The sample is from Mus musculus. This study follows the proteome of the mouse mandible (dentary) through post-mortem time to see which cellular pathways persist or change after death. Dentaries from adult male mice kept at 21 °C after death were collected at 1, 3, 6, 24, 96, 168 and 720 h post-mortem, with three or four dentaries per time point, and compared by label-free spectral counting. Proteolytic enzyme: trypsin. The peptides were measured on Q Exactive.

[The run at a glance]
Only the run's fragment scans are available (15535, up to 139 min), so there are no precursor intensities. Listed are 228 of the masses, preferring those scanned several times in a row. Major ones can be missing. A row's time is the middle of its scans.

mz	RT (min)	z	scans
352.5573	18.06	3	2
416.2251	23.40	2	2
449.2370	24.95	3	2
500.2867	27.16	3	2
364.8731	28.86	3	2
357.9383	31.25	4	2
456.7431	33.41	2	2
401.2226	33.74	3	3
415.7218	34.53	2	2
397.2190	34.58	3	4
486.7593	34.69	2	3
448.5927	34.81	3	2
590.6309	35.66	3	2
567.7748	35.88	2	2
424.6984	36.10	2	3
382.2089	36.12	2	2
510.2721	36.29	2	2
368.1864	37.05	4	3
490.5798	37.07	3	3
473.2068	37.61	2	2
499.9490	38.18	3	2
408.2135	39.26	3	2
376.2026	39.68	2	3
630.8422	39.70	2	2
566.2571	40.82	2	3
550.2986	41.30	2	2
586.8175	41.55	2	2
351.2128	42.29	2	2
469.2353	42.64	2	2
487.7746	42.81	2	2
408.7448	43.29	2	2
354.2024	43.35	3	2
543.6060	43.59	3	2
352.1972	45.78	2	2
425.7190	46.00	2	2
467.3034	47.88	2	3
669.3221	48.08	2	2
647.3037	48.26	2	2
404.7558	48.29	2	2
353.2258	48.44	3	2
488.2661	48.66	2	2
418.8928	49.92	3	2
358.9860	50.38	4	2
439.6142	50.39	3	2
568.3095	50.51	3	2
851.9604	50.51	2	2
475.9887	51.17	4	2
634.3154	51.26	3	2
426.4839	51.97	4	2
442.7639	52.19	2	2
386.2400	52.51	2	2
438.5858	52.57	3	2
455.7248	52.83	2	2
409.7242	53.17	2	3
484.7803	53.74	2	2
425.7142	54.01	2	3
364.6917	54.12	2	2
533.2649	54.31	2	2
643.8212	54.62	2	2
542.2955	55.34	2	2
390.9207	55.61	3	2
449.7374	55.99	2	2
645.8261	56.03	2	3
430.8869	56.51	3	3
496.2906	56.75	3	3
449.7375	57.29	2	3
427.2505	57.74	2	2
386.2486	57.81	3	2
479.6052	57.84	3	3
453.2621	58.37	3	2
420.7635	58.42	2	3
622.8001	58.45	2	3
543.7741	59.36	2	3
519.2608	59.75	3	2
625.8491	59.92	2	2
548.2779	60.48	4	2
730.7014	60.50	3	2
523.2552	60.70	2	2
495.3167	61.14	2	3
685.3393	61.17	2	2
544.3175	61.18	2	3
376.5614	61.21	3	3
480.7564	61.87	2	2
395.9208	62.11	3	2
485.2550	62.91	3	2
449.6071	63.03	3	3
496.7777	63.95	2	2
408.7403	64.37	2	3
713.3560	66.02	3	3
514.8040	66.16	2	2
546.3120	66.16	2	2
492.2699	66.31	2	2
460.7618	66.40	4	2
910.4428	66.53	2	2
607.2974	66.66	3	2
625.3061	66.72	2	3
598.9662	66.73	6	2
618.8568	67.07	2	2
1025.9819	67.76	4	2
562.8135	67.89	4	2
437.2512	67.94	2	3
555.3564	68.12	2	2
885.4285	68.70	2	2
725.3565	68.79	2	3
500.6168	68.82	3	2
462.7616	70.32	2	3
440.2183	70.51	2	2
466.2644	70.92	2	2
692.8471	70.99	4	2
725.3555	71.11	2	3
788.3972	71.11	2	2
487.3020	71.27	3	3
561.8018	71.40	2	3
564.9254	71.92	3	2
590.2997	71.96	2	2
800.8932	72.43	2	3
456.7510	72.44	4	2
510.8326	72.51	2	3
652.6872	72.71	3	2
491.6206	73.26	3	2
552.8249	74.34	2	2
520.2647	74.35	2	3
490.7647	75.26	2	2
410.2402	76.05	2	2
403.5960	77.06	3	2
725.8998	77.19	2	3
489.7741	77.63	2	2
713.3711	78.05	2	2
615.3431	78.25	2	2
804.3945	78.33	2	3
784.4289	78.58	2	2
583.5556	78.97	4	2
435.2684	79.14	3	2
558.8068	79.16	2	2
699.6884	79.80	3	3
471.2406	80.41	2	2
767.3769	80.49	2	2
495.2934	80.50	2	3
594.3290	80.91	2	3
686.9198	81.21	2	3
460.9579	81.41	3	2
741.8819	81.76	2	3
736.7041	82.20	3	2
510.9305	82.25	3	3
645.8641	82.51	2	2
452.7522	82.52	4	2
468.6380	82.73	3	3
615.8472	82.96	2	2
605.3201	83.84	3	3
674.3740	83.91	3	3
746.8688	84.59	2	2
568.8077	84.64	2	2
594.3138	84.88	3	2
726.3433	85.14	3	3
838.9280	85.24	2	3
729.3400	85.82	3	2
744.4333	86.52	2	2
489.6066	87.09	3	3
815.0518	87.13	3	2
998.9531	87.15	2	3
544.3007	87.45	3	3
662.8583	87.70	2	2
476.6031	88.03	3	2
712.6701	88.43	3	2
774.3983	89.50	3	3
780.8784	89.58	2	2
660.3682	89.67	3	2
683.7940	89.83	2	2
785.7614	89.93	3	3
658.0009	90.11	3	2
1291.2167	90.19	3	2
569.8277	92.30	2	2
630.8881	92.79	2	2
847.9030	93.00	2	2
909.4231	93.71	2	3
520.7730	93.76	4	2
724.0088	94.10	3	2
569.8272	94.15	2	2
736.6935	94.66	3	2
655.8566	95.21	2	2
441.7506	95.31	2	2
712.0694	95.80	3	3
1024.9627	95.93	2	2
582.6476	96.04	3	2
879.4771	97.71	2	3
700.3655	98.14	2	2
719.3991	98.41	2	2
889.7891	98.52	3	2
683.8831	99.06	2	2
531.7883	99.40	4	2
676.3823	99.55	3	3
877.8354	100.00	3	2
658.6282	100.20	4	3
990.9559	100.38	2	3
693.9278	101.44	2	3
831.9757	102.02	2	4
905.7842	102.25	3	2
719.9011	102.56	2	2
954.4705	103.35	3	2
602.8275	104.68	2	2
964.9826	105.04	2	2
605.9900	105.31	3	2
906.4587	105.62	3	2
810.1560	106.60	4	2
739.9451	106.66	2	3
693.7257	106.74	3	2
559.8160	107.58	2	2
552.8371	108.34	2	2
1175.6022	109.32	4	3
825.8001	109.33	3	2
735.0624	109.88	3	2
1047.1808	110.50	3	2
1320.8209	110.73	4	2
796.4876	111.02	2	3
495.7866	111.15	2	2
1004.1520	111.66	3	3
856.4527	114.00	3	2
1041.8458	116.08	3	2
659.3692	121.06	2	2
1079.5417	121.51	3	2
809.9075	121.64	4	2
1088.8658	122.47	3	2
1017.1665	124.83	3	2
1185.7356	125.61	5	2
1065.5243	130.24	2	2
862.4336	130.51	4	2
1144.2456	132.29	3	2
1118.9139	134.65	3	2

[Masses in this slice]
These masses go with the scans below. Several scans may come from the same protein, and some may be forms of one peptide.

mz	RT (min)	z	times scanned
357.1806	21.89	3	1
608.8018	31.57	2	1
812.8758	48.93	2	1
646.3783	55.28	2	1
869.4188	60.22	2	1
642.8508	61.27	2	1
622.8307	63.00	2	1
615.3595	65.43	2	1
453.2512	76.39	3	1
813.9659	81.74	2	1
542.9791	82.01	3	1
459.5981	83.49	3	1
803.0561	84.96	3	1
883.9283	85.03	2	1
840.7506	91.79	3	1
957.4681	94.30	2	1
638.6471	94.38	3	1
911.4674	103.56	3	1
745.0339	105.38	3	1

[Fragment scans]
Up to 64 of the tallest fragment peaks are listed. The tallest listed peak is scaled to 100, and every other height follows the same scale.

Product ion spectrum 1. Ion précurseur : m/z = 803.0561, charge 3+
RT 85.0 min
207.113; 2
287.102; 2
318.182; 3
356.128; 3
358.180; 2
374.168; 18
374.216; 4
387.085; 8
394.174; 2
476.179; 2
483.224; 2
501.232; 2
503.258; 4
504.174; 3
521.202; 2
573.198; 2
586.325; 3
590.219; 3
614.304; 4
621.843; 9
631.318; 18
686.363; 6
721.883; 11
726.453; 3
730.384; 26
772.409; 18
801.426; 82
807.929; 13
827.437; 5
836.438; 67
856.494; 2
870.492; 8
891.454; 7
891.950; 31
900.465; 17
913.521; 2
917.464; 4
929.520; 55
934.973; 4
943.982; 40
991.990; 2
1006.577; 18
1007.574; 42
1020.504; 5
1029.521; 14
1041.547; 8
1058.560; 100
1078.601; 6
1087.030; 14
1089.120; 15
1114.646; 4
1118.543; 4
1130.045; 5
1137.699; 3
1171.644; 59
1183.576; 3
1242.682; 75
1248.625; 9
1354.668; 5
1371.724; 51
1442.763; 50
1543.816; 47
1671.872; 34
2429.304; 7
Peptide matches:
1) FSDGNSQGATAEAIEKAVQEAQR: 0.99
Source protein: Collagen alpha-1(VI) chain (Col6a1, Q04857)
Peak annotations: 1058.560 -> y9+ | 801.426 -> y7+ | 1242.682 -> y11+ | 836.438 -> y16++ | 1171.644 -> y10+ | 929.520 -> y8+ | 1371.724 -> y12+ | 1442.763 -> y13+ | 1543.816 -> y14+ | 943.982 -> y18++ | 1671.872 -> y16+ | 891.950 -> y17-NH3++ | 730.384 -> y6+ | 631.318 -> y5+ | 772.409 -> y14++ | 900.465 -> y17++ | 1087.030 -> y21++ | 1029.521 -> y20++ | 807.929 -> y15++ | 721.883 -> y13++ | 621.843 -> y11++ | 1041.547 -> y9-NH3+ | 891.454 -> y17-H2O++ | 686.363 -> y12++ | 1020.504 -> y20-H2O++ | 827.437 -> y16-H2O++ | 503.258 -> y4+ | 374.216 -> y3+ | 934.973 -> y18-H2O++ | 504.174 -> b5-NH3+ | 590.219 -> b6-H2O+ | 586.325 -> y10++ | 207.113 -> a2+ | 991.990 -> y19-H2O++ | 521.202 -> b5+

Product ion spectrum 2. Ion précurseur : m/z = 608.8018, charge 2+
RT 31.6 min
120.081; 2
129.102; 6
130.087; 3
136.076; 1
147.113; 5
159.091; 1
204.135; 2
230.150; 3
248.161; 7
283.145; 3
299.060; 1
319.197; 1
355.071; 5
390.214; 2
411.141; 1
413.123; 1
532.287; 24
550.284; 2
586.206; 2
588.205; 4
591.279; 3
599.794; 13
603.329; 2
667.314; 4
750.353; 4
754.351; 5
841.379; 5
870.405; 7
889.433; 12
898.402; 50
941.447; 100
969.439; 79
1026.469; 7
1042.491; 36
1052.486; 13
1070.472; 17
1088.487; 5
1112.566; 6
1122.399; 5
Peptide matches:
1) FYREASSGATK: 0.99
Source protein: Collagen alpha-1(VI) chain (Col6a1, Q04857)
Peak annotations: 941.447 -> a9+ | 969.439 -> b9+ | 898.402 -> b8+ | 1042.491 -> a10+ | 1070.472 -> b10+ | 599.794 -> precursor-H2O++ | 1052.486 -> b10-H2O+ | 889.433 -> y9-NH3+ | 248.161 -> y2+ | 870.405 -> a8+ | 129.102 -> y1-H2O+ | 841.379 -> b7+ | 754.351 -> b6+ | 147.113 -> y1+ | 667.314 -> b5+ | 750.353 -> y8+ | 130.087 -> y1-NH3+ | 283.145 -> a2+ | 230.150 -> y2-H2O+ | 550.284 -> y6+ | 120.081 -> imm F | 319.197 -> y3+ | 136.076 -> imm Y

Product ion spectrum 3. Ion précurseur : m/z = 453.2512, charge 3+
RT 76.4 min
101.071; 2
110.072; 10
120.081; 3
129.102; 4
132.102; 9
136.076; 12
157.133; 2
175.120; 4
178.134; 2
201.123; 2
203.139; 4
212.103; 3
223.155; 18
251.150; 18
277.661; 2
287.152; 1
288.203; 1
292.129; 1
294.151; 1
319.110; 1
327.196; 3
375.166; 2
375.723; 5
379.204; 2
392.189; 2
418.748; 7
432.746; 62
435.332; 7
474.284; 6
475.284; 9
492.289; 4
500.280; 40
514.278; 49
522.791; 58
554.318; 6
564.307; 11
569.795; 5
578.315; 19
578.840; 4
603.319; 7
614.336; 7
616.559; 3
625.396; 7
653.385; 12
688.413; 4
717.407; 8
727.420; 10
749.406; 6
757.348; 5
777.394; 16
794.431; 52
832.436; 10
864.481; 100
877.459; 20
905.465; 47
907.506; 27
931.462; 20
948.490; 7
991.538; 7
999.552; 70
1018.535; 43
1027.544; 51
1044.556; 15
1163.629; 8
Peptide matches:
1) HLFRVPNYQAL: 0.99
Source protein: Collagen alpha-1(VI) chain (Col6a1, Q04857)
Peak annotations: 864.481 -> b7+ | 999.552 -> a8+ | 432.746 -> b7++ | 1027.544 -> b8+ | 514.278 -> b8++ | 578.315 -> b9++ | 251.150 -> b2+ | 223.155 -> a2+ | 136.076 -> imm Y | 653.385 -> b5+ | 110.072 -> imm H | 132.102 -> y1+ | 625.396 -> a5+ | 554.318 -> b4+ | 375.723 -> b6++ | 569.795 -> b9-NH3++ | 203.139 -> y2+ | 212.103 -> internal PN | 120.081 -> imm F | 327.196 -> b5++ | 101.071 -> imm Q | 277.661 -> b4++ | 375.166 -> internal PNY | 292.129 -> internal YQ

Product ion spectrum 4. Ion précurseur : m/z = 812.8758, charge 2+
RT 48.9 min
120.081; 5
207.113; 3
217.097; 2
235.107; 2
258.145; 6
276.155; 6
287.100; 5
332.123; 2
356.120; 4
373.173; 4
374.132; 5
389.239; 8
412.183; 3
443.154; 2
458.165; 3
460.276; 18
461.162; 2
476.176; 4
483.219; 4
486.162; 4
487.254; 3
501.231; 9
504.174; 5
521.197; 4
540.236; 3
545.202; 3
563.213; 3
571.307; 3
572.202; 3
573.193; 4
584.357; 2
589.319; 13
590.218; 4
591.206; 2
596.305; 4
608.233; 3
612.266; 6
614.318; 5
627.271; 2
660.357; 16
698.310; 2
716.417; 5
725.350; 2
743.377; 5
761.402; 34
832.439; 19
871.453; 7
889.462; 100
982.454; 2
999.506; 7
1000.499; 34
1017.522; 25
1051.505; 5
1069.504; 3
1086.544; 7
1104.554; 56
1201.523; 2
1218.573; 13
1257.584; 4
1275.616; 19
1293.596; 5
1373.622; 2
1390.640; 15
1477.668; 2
Against scan 1, this peptide measures about 782.41 Da lighter. The peaks in common include that scan's b5+. Shifted by that mass: scan 1's y9+ to 276.155 (y2+ here), y10+ to 389.239 (y3+ here), y11+ to 460.276 (y4+ here), y12+ to 589.319 (y5+ here), y13+ to 660.357 (y6+ here).
Peptide matches:
1) FSDGNSQGATAEAIEK: 0.99
Source protein: Collagen alpha-1(VI) chain (Col6a1, Q04857)
Peak annotations: 889.462 -> y9+ | 1104.554 -> y11+ | 1000.499 -> y10-NH3+ | 761.402 -> y7+ | 1017.522 -> y10+ | 1275.616 -> y13+ | 832.439 -> y8+ | 460.276 -> y4+ | 660.357 -> y6+ | 1390.640 -> y14+ | 589.319 -> y5+ | 389.239 -> y3+ | 871.453 -> y9-H2O+ | 1086.544 -> y11-H2O+ | 999.506 -> y10-H2O+ | 276.155 -> y2+ | 258.145 -> y2-H2O+ | 374.132 -> internal SDGN | 120.081 -> imm F | 504.174 -> b5-NH3+ | 287.100 -> internal DGN | 590.218 -> b6-H2O+ | 373.173 -> internal ATAE | 521.197 -> b5+ | 207.113 -> a2+ | 571.307 -> y5-H2O+ | 608.233 -> b6+ | 332.123 -> b3-H2O+ | 235.107 -> b2+ | 1477.668 -> y15+ | 217.097 -> b2-H2O+ | 591.206 -> b6-NH3+ | 1373.622 -> y14-NH3+

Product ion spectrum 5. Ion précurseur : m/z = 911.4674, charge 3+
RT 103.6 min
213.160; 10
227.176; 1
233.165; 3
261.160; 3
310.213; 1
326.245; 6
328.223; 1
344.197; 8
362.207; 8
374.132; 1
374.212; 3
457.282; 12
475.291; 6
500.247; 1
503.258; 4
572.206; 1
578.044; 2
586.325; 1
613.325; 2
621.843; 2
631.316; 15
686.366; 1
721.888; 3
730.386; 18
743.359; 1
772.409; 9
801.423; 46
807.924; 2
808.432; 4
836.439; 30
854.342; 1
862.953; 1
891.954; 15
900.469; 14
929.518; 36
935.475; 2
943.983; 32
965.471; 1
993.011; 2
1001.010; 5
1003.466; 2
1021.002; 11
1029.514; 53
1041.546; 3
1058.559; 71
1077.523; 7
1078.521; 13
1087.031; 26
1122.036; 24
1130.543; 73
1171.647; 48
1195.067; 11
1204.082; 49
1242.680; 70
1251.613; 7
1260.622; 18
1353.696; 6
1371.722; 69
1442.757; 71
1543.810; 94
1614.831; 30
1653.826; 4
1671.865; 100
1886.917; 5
Compared with scan 1, the neutral mass is about 325.23 Da heavier. The peaks in common include scan 1's y14++, y15++, y16+, y16++, y17++, y18++, y20++ and y21++.
Peptide matches:
1) VLLFSDGNSQGATAEAIEKAVQEAQR: 0.99
Source protein: Collagen alpha-1(VI) chain (Col6a1, Q04857)
Peak annotations: 1671.865 -> y16+ | 1543.810 -> y14+ | 1130.543 -> y22++ | 1058.559 -> y9+ | 1442.757 -> y13+ | 1242.680 -> y11+ | 1371.722 -> y12+ | 1029.514 -> y20++ | 1204.082 -> y23++ | 1171.647 -> y10+ | 801.423 -> y7+ | 929.518 -> y8+ | 943.983 -> y18++ | 836.439 -> y16++ | 1614.831 -> y15+ | 1087.031 -> y21++ | 1122.036 -> y22-NH3++ | 730.386 -> y6+ | 1260.622 -> y24++ | 891.954 -> y17-NH3++ | 631.316 -> y5+ | 900.469 -> y17++ | 1078.521 -> y21-NH3++ | 1021.002 -> y20-NH3++ | 1195.067 -> y23-H2O++ | 213.160 -> b2+ | 772.409 -> y14++ | 1251.613 -> y24-H2O++ | 326.245 -> b3+ | 1001.010 -> y19++ | 503.258 -> y4+ | 233.165 -> internal LF-CO | 721.888 -> y13++ | 261.160 -> internal LF | 374.212 -> y3+ | 621.843 -> y11++ | 935.475 -> y18-NH3++ | 993.011 -> b20-H2O++ | 807.924 -> y15++ | 613.325 -> y11-NH3++ | 586.325 -> y10++ | 686.366 -> y12++ | 374.132 -> internal SDGN | 227.176 -> internal LL

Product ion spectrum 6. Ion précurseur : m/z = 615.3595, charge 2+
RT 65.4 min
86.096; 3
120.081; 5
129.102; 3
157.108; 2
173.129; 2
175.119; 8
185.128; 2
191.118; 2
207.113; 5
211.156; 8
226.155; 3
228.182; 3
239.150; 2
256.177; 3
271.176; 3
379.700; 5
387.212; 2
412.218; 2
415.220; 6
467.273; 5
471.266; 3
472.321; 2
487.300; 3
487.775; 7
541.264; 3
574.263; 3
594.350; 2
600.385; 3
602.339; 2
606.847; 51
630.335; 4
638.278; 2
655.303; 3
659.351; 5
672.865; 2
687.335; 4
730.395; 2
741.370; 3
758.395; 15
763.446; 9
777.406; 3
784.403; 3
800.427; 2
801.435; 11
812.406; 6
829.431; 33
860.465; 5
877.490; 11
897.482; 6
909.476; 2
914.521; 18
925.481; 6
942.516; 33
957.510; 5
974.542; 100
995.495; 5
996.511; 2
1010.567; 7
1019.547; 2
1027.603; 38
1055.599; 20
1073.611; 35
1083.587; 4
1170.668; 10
Peptide matches:
1) RVPNYQALLR: 0.99
Source protein: Collagen alpha-1(VI) chain (Col6a1, Q04857)
Peak annotations: 974.542 -> y8+ | 606.847 -> precursor-NH3++ | 1027.603 -> a9+ | 1073.611 -> y9+ | 942.516 -> b8+ | 829.431 -> b7+ | 1055.599 -> b9+ | 914.521 -> a8+ | 758.395 -> b6+ | 877.490 -> y7+ | 801.435 -> a7+ | 763.446 -> y6+ | 175.119 -> y1+ | 487.775 -> y8++ | 925.481 -> b8-NH3+ | 415.220 -> b7++ | 812.406 -> b7-NH3+ | 957.510 -> y8-NH3+ | 860.465 -> y7-NH3+ | 379.700 -> b6++ | 467.273 -> b4+ | 630.335 -> b5+ | 228.182 -> a2+ | 86.096 -> imm L/I | 600.385 -> y5+ | 271.176 -> y2-NH3+ | 741.370 -> b6-NH3+ | 574.263 -> internal PNYQA | 256.177 -> b2+ | 472.321 -> y4+ | 602.339 -> a5+ | 730.395 -> a6+ | 157.108 -> y1-H2O+ | 239.150 -> b2-NH3+ | 185.128 -> internal AL

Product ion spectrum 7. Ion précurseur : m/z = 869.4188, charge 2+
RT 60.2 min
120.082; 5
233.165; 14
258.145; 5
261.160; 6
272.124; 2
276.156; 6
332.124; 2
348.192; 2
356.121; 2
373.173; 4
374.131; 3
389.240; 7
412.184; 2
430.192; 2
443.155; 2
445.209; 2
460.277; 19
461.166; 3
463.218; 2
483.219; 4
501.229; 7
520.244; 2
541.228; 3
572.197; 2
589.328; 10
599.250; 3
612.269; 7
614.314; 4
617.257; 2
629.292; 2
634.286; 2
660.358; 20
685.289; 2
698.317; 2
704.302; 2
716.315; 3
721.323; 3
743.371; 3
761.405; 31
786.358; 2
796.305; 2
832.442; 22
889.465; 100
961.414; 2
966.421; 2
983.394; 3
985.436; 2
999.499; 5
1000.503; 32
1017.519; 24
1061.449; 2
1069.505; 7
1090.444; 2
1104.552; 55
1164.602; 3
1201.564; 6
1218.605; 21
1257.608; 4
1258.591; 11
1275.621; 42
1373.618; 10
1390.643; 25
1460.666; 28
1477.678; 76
Against scan 4, this peptide measures about 113.09 Da heavier. Shared peaks include scan 4's y7+, y8+, y9+, y10+, y11+, y13+, y14+ and y15+. Moved by the same mass: that scan's b2+ to 348.192 (b3+ here), b5+ to 634.286 (b6+ here), b6+ to 721.323 (b7+ here).
Peptide matches:
1) LFSDGNSQGATAEAIEK: 0.99
Source protein: Collagen alpha-1(VI) chain (Col6a1, Q04857)
Peak annotations: 889.465 -> y9+ | 1477.678 -> y15+ | 1104.552 -> y11+ | 1275.621 -> y13+ | 1000.503 -> y10-NH3+ | 761.405 -> y7+ | 1460.666 -> y15-NH3+ | 1390.643 -> y14+ | 1017.519 -> y10+ | 832.442 -> y8+ | 1218.605 -> y12+ | 660.358 -> y6+ | 460.277 -> y4+ | 233.165 -> a2+ | 1258.591 -> y13-NH3+ | 1373.618 -> y14-NH3+ | 389.240 -> y3+ | 261.160 -> b2+ | 1201.564 -> y12-NH3+ | 276.156 -> y2+ | 258.145 -> y2-H2O+ | 120.082 -> imm F | 1257.608 -> y13-H2O+ | 373.173 -> internal ATAE | 721.323 -> b7+ | 374.131 -> internal SDGN | 617.257 -> b6-NH3+ | 634.286 -> b6+ | 463.218 -> b4+ | 1061.449 -> b11-NH3+ | 445.209 -> b4-H2O+ | 272.124 -> internal AEA | 520.244 -> b5+ | 348.192 -> b3+

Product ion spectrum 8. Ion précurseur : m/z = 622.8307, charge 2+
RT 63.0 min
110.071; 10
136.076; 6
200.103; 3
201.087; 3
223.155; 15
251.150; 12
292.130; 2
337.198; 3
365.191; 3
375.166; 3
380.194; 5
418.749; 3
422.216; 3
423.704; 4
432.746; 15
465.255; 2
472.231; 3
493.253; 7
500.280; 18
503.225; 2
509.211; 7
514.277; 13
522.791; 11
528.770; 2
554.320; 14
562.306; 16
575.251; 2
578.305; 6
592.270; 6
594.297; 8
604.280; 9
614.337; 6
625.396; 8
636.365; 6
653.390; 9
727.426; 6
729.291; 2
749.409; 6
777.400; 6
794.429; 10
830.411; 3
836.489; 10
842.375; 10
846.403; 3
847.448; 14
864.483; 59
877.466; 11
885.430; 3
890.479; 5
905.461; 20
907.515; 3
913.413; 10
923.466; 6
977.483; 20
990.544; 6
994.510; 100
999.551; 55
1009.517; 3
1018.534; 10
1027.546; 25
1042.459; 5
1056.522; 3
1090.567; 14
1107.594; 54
Against scan 3, the neutral mass is about 113.08 Da lighter. Recurring here: scan 3's b2+, b4+, b5+, b7+, b7++, b8+, b8++ and b9++.
Peptide matches:
1) HLFRVPNYQA: 0.99
Source protein: Collagen alpha-1(VI) chain (Col6a1, Q04857)
Peak annotations: 994.510 -> y8+ | 864.483 -> b7+ | 999.551 -> a8+ | 1107.594 -> y9+ | 1027.546 -> b8+ | 977.483 -> y8-NH3+ | 432.746 -> b7++ | 223.155 -> a2+ | 1090.567 -> y9-NH3+ | 847.448 -> y7+ | 554.320 -> b4+ | 514.277 -> b8++ | 251.150 -> b2+ | 110.071 -> imm H | 836.489 -> a7+ | 653.390 -> b5+ | 625.396 -> a5+ | 136.076 -> imm Y | 592.270 -> y5+ | 578.305 -> b9++ | 636.365 -> b5-NH3+ | 375.166 -> internal PNY | 200.103 -> y2-H2O+ | 201.087 -> y2-NH3+ | 830.411 -> y7-NH3+ | 292.130 -> internal YQ | 503.225 -> internal PNYQ | 575.251 -> y5-NH3+

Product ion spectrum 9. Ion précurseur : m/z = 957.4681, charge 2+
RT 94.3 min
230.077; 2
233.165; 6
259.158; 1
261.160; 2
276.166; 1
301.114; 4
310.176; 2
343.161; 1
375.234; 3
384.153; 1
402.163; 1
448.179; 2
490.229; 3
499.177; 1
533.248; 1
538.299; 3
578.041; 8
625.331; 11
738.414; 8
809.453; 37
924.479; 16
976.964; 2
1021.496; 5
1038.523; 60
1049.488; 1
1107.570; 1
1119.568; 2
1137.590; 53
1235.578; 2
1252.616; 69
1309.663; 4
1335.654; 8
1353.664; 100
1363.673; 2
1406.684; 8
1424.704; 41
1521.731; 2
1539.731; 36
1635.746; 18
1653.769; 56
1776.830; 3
Peptide matches:
1) FINDATDVNDALSYVTR: 0.99
Source protein: Collagen alpha-1(VI) chain (Col6a1, Q04857)
Peak annotations: 1353.664 -> y12+ | 1252.616 -> y11+ | 1038.523 -> y9+ | 1653.769 -> y15+ | 1137.590 -> y10+ | 1424.704 -> y13+ | 809.453 -> y7+ | 1539.731 -> y14+ | 1635.746 -> y15-H2O+ | 924.479 -> y8+ | 625.331 -> y5+ | 738.414 -> y6+ | 1335.654 -> y12-H2O+ | 1406.684 -> y13-H2O+ | 233.165 -> a2+ | 1021.496 -> y9-NH3+ | 301.114 -> internal NDA | 538.299 -> y4+ | 375.234 -> y3+ | 490.229 -> b4+ | 1521.731 -> y14-H2O+ | 230.077 -> internal ND | 261.160 -> b2+ | 343.161 -> internal IND | 276.166 -> y2+ | 402.163 -> internal NDAT

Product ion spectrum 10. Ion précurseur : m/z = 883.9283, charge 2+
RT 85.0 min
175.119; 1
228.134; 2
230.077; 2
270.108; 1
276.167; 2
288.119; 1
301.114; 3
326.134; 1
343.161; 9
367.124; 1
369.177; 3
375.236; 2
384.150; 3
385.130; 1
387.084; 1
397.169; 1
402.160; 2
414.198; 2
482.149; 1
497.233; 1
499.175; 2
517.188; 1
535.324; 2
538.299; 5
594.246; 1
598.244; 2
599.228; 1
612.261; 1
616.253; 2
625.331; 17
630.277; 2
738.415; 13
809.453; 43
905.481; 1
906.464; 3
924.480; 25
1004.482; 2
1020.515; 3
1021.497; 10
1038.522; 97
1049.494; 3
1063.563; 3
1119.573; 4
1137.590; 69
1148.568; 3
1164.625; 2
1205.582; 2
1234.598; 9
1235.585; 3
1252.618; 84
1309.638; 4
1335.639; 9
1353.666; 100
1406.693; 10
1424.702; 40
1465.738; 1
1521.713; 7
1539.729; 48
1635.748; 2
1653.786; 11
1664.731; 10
Against scan 9, this peptide measures about 147.08 Da lighter. Recurring here: that scan's y8+, y9+, y10+, y11+, y12+, y13+, y14+ and y15+.
Peptide matches:
1) INDATDVNDALSYVTR: 0.99
Source protein: Collagen alpha-1(VI) chain (Col6a1, Q04857)
Peak annotations: 1353.666 -> y12+ | 1038.522 -> y9+ | 1252.618 -> y11+ | 1137.590 -> y10+ | 1539.729 -> y14+ | 809.453 -> y7+ | 1424.702 -> y13+ | 924.480 -> y8+ | 625.331 -> y5+ | 738.415 -> y6+ | 1653.786 -> y15+ | 1021.497 -> y9-NH3+ | 1406.693 -> y13-H2O+ | 1234.598 -> y11-H2O+ | 343.161 -> b3+ | 1521.713 -> y14-H2O+ | 538.299 -> y4+ | 1119.573 -> y10-H2O+ | 301.114 -> internal NDA | 1235.585 -> y11-NH3+ | 1020.515 -> y9-H2O+ | 906.464 -> y8-H2O+ | 230.077 -> internal ND | 375.236 -> y3+ | 402.160 -> internal NDAT | 630.277 -> b6+ | 414.198 -> b4+ | 228.134 -> b2+ | 276.167 -> y2+ | 1635.748 -> y15-H2O+ | 612.261 -> b6-H2O+ | 288.119 -> internal DAT | 326.134 -> b3-NH3+ | 497.233 -> b5-H2O+ | 397.169 -> b4-NH3+ | 270.108 -> internal DAT-H2O | 175.119 -> y1+

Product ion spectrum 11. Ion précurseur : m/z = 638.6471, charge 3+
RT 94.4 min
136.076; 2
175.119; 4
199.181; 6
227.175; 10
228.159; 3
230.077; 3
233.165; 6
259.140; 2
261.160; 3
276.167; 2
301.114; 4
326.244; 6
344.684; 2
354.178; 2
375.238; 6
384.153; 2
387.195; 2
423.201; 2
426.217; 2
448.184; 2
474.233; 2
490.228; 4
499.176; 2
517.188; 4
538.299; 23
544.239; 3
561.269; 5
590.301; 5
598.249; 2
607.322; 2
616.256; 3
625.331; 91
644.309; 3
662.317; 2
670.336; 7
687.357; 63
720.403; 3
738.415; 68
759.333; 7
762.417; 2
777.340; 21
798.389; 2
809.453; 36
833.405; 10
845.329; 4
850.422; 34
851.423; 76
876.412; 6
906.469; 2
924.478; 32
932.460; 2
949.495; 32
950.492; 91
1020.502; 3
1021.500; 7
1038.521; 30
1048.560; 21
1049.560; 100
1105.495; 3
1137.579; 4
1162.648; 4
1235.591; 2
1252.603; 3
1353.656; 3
Same neutral mass as scan 9, in a different charge state and at about the same time. The peaks in common include that scan's y4+, y5+, y6+, y7+, y8+, y9+, y10+ and y12+.
Peptide matches:
1) FINDATDVNDALSYVTR: 0.99
Source protein: Collagen alpha-1(VI) chain (Col6a1, Q04857)
Peak annotations: 625.331 -> y5+ | 738.415 -> y6+ | 809.453 -> y7+ | 924.478 -> y8+ | 1038.521 -> y9+ | 538.299 -> y4+ | 777.340 -> b7+ | 1021.500 -> y9-NH3+ | 759.333 -> b7-H2O+ | 375.238 -> y3+ | 876.412 -> b8+ | 233.165 -> a2+ | 561.269 -> b5+ | 301.114 -> internal NDA | 490.228 -> b4+ | 1137.579 -> y10+ | 175.119 -> y1+ | 230.077 -> internal ND | 720.403 -> y6-H2O+ | 1353.656 -> y12+ | 644.309 -> b6-H2O+ | 544.239 -> b5-NH3+ | 1020.502 -> y9-H2O+ | 261.160 -> b2+ | 662.317 -> b6+ | 1235.591 -> y11-NH3+ | 259.140 -> y2-NH3+ | 276.167 -> y2+ | 607.322 -> y5-H2O+ | 136.076 -> imm Y | 906.469 -> y8-H2O+

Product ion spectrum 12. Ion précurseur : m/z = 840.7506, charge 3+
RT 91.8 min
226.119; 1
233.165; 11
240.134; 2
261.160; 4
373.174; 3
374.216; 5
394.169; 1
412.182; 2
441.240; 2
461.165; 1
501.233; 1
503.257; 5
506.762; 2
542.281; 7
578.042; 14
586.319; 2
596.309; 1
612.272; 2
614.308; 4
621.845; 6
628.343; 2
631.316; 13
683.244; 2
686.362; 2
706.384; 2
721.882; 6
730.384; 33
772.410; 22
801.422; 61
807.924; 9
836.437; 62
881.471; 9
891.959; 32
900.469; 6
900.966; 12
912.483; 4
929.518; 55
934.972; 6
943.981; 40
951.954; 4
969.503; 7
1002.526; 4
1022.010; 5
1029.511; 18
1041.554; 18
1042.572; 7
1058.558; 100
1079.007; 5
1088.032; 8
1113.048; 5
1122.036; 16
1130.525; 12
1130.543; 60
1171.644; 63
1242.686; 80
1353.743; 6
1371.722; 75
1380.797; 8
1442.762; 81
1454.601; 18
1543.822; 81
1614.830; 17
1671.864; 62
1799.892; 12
Against scan 1, the neutral mass is about 113.08 Da heavier. Recurring here: that scan's y14+, y14++, y15++, y16+, y16++, y17++, y18++ and y20++.
Peptide matches:
1) LFSDGNSQGATAEAIEKAVQEAQR: 0.99
Source protein: Collagen alpha-1(VI) chain (Col6a1, Q04857)
Peak annotations: 1058.558 -> y9+ | 1442.762 -> y13+ | 1543.822 -> y14+ | 1242.686 -> y11+ | 1371.722 -> y12+ | 1171.644 -> y10+ | 836.437 -> y16++ | 1671.864 -> y16+ | 801.422 -> y7+ | 1130.543 -> y22++ | 929.518 -> y8+ | 943.981 -> y18++ | 730.384 -> y6+ | 891.959 -> y17-NH3++ | 772.410 -> y14++ | 1029.511 -> y20++ | 1614.830 -> y15+ | 1122.036 -> y22-NH3++ | 631.316 -> y5+ | 233.165 -> a2+ | 807.924 -> y15++ | 934.972 -> y18-H2O++ | 721.882 -> y13++ | 900.469 -> y17++ | 621.845 -> y11++ | 503.257 -> y4+ | 374.216 -> y3+ | 912.483 -> y8-NH3+ | 261.160 -> b2+ | 373.174 -> internal ATAE | 686.362 -> y12++ | 586.319 -> y10++

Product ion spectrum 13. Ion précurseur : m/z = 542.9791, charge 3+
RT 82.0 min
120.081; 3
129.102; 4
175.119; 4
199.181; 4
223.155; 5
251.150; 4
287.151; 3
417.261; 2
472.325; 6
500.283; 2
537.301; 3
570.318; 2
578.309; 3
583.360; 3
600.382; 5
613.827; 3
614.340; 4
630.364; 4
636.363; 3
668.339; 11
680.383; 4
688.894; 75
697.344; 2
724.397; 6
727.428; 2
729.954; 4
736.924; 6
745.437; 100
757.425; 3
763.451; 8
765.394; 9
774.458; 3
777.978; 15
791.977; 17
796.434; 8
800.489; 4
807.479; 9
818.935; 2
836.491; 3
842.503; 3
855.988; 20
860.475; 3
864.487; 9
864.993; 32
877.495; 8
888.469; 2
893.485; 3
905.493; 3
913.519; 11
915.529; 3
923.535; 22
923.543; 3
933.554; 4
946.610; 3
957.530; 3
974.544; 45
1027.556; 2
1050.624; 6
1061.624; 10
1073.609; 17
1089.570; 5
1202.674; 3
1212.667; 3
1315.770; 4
Relative to scan 3, the neutral mass is about 269.18 Da heavier. The peaks in common include scan 3's b2+, b7+, b8+ and b9++. Shifted by that mass: that scan's y2+ to 472.325 (y4+ here).
Peptide matches:
1) HLFRVPNYQALLR: 0.99
Source protein: Collagen alpha-1(VI) chain (Col6a1, Q04857)
Peak annotations: 745.437 -> y12++ | 688.894 -> y11++ | 974.544 -> y8+ | 1073.609 -> y9+ | 864.487 -> b7+ | 877.495 -> y7+ | 763.451 -> y6+ | 472.325 -> y4+ | 736.924 -> y12-NH3++ | 223.155 -> a2+ | 600.382 -> y5+ | 251.150 -> b2+ | 680.383 -> y11-NH3++ | 175.119 -> y1+ | 636.363 -> b5-NH3+ | 957.530 -> y8-NH3+ | 583.360 -> y5-NH3+ | 836.491 -> a7+ | 578.309 -> b9++ | 860.475 -> y7-NH3+ | 120.081 -> imm F | 613.827 -> b10++ | 1027.556 -> b8+ | 417.261 -> internal LFR

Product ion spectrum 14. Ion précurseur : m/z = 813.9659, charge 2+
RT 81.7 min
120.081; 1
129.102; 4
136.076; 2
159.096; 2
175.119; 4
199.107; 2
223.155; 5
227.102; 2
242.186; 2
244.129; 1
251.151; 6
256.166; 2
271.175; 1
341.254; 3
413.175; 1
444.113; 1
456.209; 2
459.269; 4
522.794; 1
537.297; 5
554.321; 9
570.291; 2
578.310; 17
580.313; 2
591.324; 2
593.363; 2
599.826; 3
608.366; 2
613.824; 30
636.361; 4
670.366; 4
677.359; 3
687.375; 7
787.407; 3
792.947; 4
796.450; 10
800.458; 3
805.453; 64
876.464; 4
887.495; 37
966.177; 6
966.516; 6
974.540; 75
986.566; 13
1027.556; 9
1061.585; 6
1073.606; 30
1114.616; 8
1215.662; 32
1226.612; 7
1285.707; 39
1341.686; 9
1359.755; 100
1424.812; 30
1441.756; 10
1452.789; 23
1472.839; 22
The same neutral mass as scan 13, at another charge and at about the same time. The peaks in common include scan 13's b2+, b8+, b9++, b10++, y1+, y8+ and y9+.
Peptide matches:
1) HLFRVPNYQALLR: 0.99
Source protein: Collagen alpha-1(VI) chain (Col6a1, Q04857)
Peak annotations: 1359.755 -> y11-NH3+ | 974.540 -> y8+ | 805.453 -> precursor-NH3++ | 1424.812 -> a12+ | 613.824 -> b10++ | 1073.606 -> y9+ | 1452.789 -> b12+ | 1472.839 -> y12-NH3+ | 578.310 -> b9++ | 554.321 -> b4+ | 1027.556 -> b8+ | 251.151 -> b2+ | 223.155 -> a2+ | 537.297 -> b4-NH3+ | 175.119 -> y1+ | 670.366 -> b11++ | 636.361 -> b5-NH3+ | 136.076 -> imm Y | 120.081 -> imm F | 271.175 -> y2-NH3+

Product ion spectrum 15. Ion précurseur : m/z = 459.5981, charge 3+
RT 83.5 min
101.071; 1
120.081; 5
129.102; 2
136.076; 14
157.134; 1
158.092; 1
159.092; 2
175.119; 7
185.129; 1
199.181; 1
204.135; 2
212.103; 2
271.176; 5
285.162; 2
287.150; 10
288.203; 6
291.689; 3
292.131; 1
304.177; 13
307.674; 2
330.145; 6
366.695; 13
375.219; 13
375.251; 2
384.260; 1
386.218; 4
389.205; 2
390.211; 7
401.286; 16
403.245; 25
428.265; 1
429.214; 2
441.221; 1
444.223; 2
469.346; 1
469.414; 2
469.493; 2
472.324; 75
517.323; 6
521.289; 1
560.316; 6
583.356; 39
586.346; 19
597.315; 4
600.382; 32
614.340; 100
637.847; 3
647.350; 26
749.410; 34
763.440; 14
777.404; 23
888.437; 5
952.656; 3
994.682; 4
Against scan 6, this peptide measures about 147.07 Da heavier. The peaks in common include scan 6's y1+, y4+, y5+ and y6+. Shifted by that mass: scan 6's b2+ to 403.245 (b3+ here), b4+ to 614.340 (b5+ here), b5+ to 777.404 (b6+ here).
Peptide matches:
1) FRVPNYQALLR: 0.99
Source protein: Collagen alpha-1(VI) chain (Col6a1, Q04857)
Peak annotations: 614.340 -> b5+ | 472.324 -> y4+ | 583.356 -> y5-NH3+ | 749.410 -> a6+ | 600.382 -> y5+ | 403.245 -> b3+ | 777.404 -> b6+ | 586.346 -> a5+ | 401.286 -> y3+ | 136.076 -> imm Y | 763.440 -> y6+ | 304.177 -> b2+ | 287.150 -> b2-NH3+ | 175.119 -> y1+ | 288.203 -> y2+ | 271.176 -> y2-NH3+ | 888.437 -> b7-NH3+ | 120.081 -> imm F | 386.218 -> b3-NH3+ | 597.315 -> b5-NH3+ | 212.103 -> internal PN | 389.205 -> b6++ | 307.674 -> b5++ | 375.251 -> a3+ | 158.092 -> y1-NH3+ | 384.260 -> y3-NH3+ | 185.129 -> internal AL | 101.071 -> imm Q | 292.131 -> internal YQ | 157.134 -> internal AL-CO

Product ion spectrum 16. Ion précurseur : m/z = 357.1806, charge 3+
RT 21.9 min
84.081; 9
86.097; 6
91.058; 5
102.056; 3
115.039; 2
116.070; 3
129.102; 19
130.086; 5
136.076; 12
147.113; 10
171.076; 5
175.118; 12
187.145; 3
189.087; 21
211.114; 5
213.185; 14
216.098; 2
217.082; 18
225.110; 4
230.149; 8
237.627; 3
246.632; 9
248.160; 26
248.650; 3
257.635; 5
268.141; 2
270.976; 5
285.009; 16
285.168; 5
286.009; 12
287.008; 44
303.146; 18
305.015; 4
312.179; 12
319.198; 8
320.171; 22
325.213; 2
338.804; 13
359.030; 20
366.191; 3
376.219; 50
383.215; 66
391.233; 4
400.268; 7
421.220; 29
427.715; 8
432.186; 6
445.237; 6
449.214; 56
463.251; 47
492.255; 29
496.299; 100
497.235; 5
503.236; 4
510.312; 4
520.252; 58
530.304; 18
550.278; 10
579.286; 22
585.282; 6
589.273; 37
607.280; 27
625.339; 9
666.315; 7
Compared with scan 2, this peptide measures about 147.07 Da lighter. Shared peaks include scan 2's y1+, y2+, y3+ and y6+. Shifted by that mass: scan 2's b5+ to 520.252 (b4+ here), b6+ to 607.280 (b5+ here).
Peptide matches:
1) YREASSGATK: 0.99
Source protein: Collagen alpha-1(VI) chain (Col6a1, Q04857)
Peak annotations: 520.252 -> b4+ | 449.214 -> b3+ | 376.219 -> y4+ | 463.251 -> y5+ | 589.273 -> b5-H2O+ | 421.220 -> a3+ | 492.255 -> a4+ | 607.280 -> b5+ | 248.160 -> y2+ | 320.171 -> b2+ | 579.286 -> a5+ | 129.102 -> y1-H2O+ | 303.146 -> b2-NH3+ | 136.076 -> imm Y | 550.278 -> y6+ | 147.113 -> y1+ | 84.081 -> imm K-NH3 | 230.149 -> y2-H2O+ | 319.198 -> y3+ | 432.186 -> b3-NH3+ | 445.237 -> y5-H2O+ | 130.086 -> y1-NH3+ | 225.110 -> b3++ | 116.070 -> y2-NH3++ | 102.056 -> imm E | 216.098 -> internal SGA

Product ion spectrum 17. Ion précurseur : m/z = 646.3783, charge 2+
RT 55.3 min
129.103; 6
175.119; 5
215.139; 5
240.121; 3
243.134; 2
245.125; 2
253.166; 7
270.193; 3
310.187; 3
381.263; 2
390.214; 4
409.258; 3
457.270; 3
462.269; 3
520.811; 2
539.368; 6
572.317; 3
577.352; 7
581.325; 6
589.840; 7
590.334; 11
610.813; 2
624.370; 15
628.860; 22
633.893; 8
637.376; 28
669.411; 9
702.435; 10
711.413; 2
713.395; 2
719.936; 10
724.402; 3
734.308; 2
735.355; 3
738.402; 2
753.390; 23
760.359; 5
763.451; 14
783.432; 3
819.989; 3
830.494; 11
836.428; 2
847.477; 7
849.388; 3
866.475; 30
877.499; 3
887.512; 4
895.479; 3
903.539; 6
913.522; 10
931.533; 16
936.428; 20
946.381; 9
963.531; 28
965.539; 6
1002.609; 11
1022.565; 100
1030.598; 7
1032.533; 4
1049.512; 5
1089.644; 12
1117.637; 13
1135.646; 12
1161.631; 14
Peptide matches:
1) LRGVLYQTVSR: 0.99
Source protein: Collagen alpha-1(VI) chain (Col6a1, Q04857)
Peak annotations: 1022.565 -> y9+ | 866.475 -> y7+ | 637.376 -> precursor-H2O++ | 753.390 -> y6+ | 931.533 -> b8+ | 1161.631 -> y10-NH3+ | 1117.637 -> b10+ | 1089.644 -> a10+ | 1002.609 -> a9+ | 830.494 -> b7+ | 590.334 -> y5+ | 913.522 -> b8-H2O+ | 702.435 -> b6+ | 253.166 -> b2-NH3+ | 1030.598 -> b9+ | 589.840 -> y10++ | 539.368 -> b5+ | 965.539 -> y8+ | 581.325 -> y10-NH3++ | 903.539 -> a8+ | 175.119 -> y1+ | 462.269 -> y4+ | 572.317 -> y5-H2O+ | 457.270 -> b8-H2O++ | 310.187 -> b3-NH3+ | 270.193 -> b2+ | 409.258 -> b4-NH3+ | 245.125 -> y2-NH3+

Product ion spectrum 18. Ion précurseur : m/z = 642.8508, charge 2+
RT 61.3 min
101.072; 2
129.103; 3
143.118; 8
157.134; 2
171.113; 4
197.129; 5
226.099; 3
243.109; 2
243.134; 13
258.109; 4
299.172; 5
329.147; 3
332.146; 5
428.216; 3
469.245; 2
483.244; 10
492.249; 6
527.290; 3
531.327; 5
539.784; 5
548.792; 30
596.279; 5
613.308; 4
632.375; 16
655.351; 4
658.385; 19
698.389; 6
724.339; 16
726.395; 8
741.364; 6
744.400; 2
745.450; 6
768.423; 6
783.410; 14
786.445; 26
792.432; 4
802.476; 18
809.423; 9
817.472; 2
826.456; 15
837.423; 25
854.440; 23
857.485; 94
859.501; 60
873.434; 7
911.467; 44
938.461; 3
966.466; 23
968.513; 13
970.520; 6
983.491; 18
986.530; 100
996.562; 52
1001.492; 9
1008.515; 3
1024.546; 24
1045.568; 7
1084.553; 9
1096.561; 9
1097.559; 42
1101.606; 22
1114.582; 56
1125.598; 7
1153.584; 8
Peptide matches:
1) AVQEAQRAGIEI: 0.99
Source protein: Collagen alpha-1(VI) chain (Col6a1, Q04857)
Peak annotations: 986.530 -> y9+ | 857.485 -> y8+ | 1114.582 -> y10+ | 996.562 -> a10+ | 911.467 -> b9+ | 1097.559 -> y10-NH3+ | 548.792 -> y10-H2O++ | 786.445 -> y7+ | 837.423 -> b8-NH3+ | 1024.546 -> b10+ | 854.440 -> b8+ | 658.385 -> y6+ | 826.456 -> a8+ | 783.410 -> b7+ | 968.513 -> y9-H2O+ | 243.134 -> y2-H2O+ | 1096.561 -> y10-H2O+ | 143.118 -> a2+ | 1153.584 -> b11+ | 1125.598 -> a11+ | 768.423 -> y7-H2O+ | 299.172 -> b3+ | 171.113 -> b2+ | 258.109 -> internal QE | 428.216 -> b4+ | 329.147 -> internal QEA | 101.072 -> imm Q

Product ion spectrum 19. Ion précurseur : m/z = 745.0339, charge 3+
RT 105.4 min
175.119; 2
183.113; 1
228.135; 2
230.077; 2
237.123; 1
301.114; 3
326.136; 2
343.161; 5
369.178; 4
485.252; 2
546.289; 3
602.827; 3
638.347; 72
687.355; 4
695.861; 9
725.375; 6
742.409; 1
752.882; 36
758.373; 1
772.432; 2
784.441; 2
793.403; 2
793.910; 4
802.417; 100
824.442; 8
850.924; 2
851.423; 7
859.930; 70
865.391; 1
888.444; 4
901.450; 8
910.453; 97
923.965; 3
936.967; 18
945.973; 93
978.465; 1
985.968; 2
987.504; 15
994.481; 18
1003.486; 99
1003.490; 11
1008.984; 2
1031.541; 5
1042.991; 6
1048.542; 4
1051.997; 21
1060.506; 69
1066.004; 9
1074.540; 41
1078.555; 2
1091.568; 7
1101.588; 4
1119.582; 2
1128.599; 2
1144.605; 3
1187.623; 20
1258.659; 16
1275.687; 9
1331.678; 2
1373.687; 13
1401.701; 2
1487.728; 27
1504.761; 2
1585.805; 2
Compared with scan 10, the neutral mass is about 466.24 Da heavier. Recurring here: scan 10's b2+, b3+ and y1+. Shifted by that mass: that scan's y5+ to 1091.568 (y8+ here), y7+ to 1275.687 (y10+ here), y9+ to 1504.761 (y12+ here).
Peptide matches:
1) INDATDVNDALSYVTRFYR: 0.99
Source protein: Collagen alpha-1(VI) chain (Col6a1, Q04857)
Peak annotations: 802.417 -> y13++ | 1003.486 -> y17++ | 910.453 -> y15++ | 945.973 -> y16++ | 638.347 -> y10++ | 859.930 -> y14++ | 1060.506 -> y18++ | 1074.540 -> y8-NH3+ | 752.882 -> y12++ | 1487.728 -> y12-NH3+ | 1051.997 -> y18-NH3++ | 1187.623 -> y9-NH3+ | 994.481 -> y17-H2O++ | 936.967 -> y16-H2O++ | 1258.659 -> y10-NH3+ | 987.504 -> y7-NH3+ | 1373.687 -> y11-NH3+ | 1275.687 -> y10+ | 695.861 -> y11++ | 824.442 -> y6-NH3+ | 901.450 -> y15-H2O++ | 851.423 -> y14-NH3++ | 1091.568 -> y8+ | 725.375 -> y5-NH3+ | 343.161 -> b3+ | 793.910 -> y13-NH3++ | 602.827 -> y9++ | 301.114 -> internal NDA | 546.289 -> y8++ | 230.077 -> internal ND | 485.252 -> y3+ | 850.924 -> y14-H2O++ | 1585.805 -> y13-H2O+ | 1504.761 -> y12+ | 228.135 -> b2+ | 326.136 -> b3-NH3+ | 175.119 -> y1+

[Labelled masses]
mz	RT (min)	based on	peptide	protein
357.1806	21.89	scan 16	YREASSGATK	Col6a1
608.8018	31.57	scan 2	FYREASSGATK	Col6a1
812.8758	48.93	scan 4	FSDGNSQGATAEAIEK	Col6a1
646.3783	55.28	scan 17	LRGVLYQTVSR	Col6a1
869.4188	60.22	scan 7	LFSDGNSQGATAEAIEK	Col6a1
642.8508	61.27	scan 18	AVQEAQRAGIEI	Col6a1
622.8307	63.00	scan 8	HLFRVPNYQA	Col6a1
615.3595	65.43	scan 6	RVPNYQALLR	Col6a1
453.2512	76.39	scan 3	HLFRVPNYQAL	Col6a1
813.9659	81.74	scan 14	HLFRVPNYQALLR	Col6a1
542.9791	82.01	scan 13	HLFRVPNYQALLR	Col6a1
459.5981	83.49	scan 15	FRVPNYQALLR	Col6a1
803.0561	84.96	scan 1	FSDGNSQGATAEAIEKAVQEAQR	Col6a1
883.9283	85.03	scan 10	INDATDVNDALSYVTR	Col6a1
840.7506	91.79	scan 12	LFSDGNSQGATAEAIEKAVQEAQR	Col6a1
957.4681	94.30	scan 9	FINDATDVNDALSYVTR	Col6a1
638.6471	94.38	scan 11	FINDATDVNDALSYVTR	Col6a1
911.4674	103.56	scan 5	VLLFSDGNSQGATAEAIEKAVQEAQR	Col6a1
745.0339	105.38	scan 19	INDATDVNDALSYVTRFYR	Col6a1

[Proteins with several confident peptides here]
- Scans 1, 2, 3, 4, 5, 6, 7, 8, 9, 10, 11, 12, 13, 14, 15, 16, 17, 18 and 19: 17 peptides of Collagen alpha-1(VI) chain (Col6a1, Q04857). These scans cover residues 906-933, 936-966 and 999-1020 of its 1025 residues.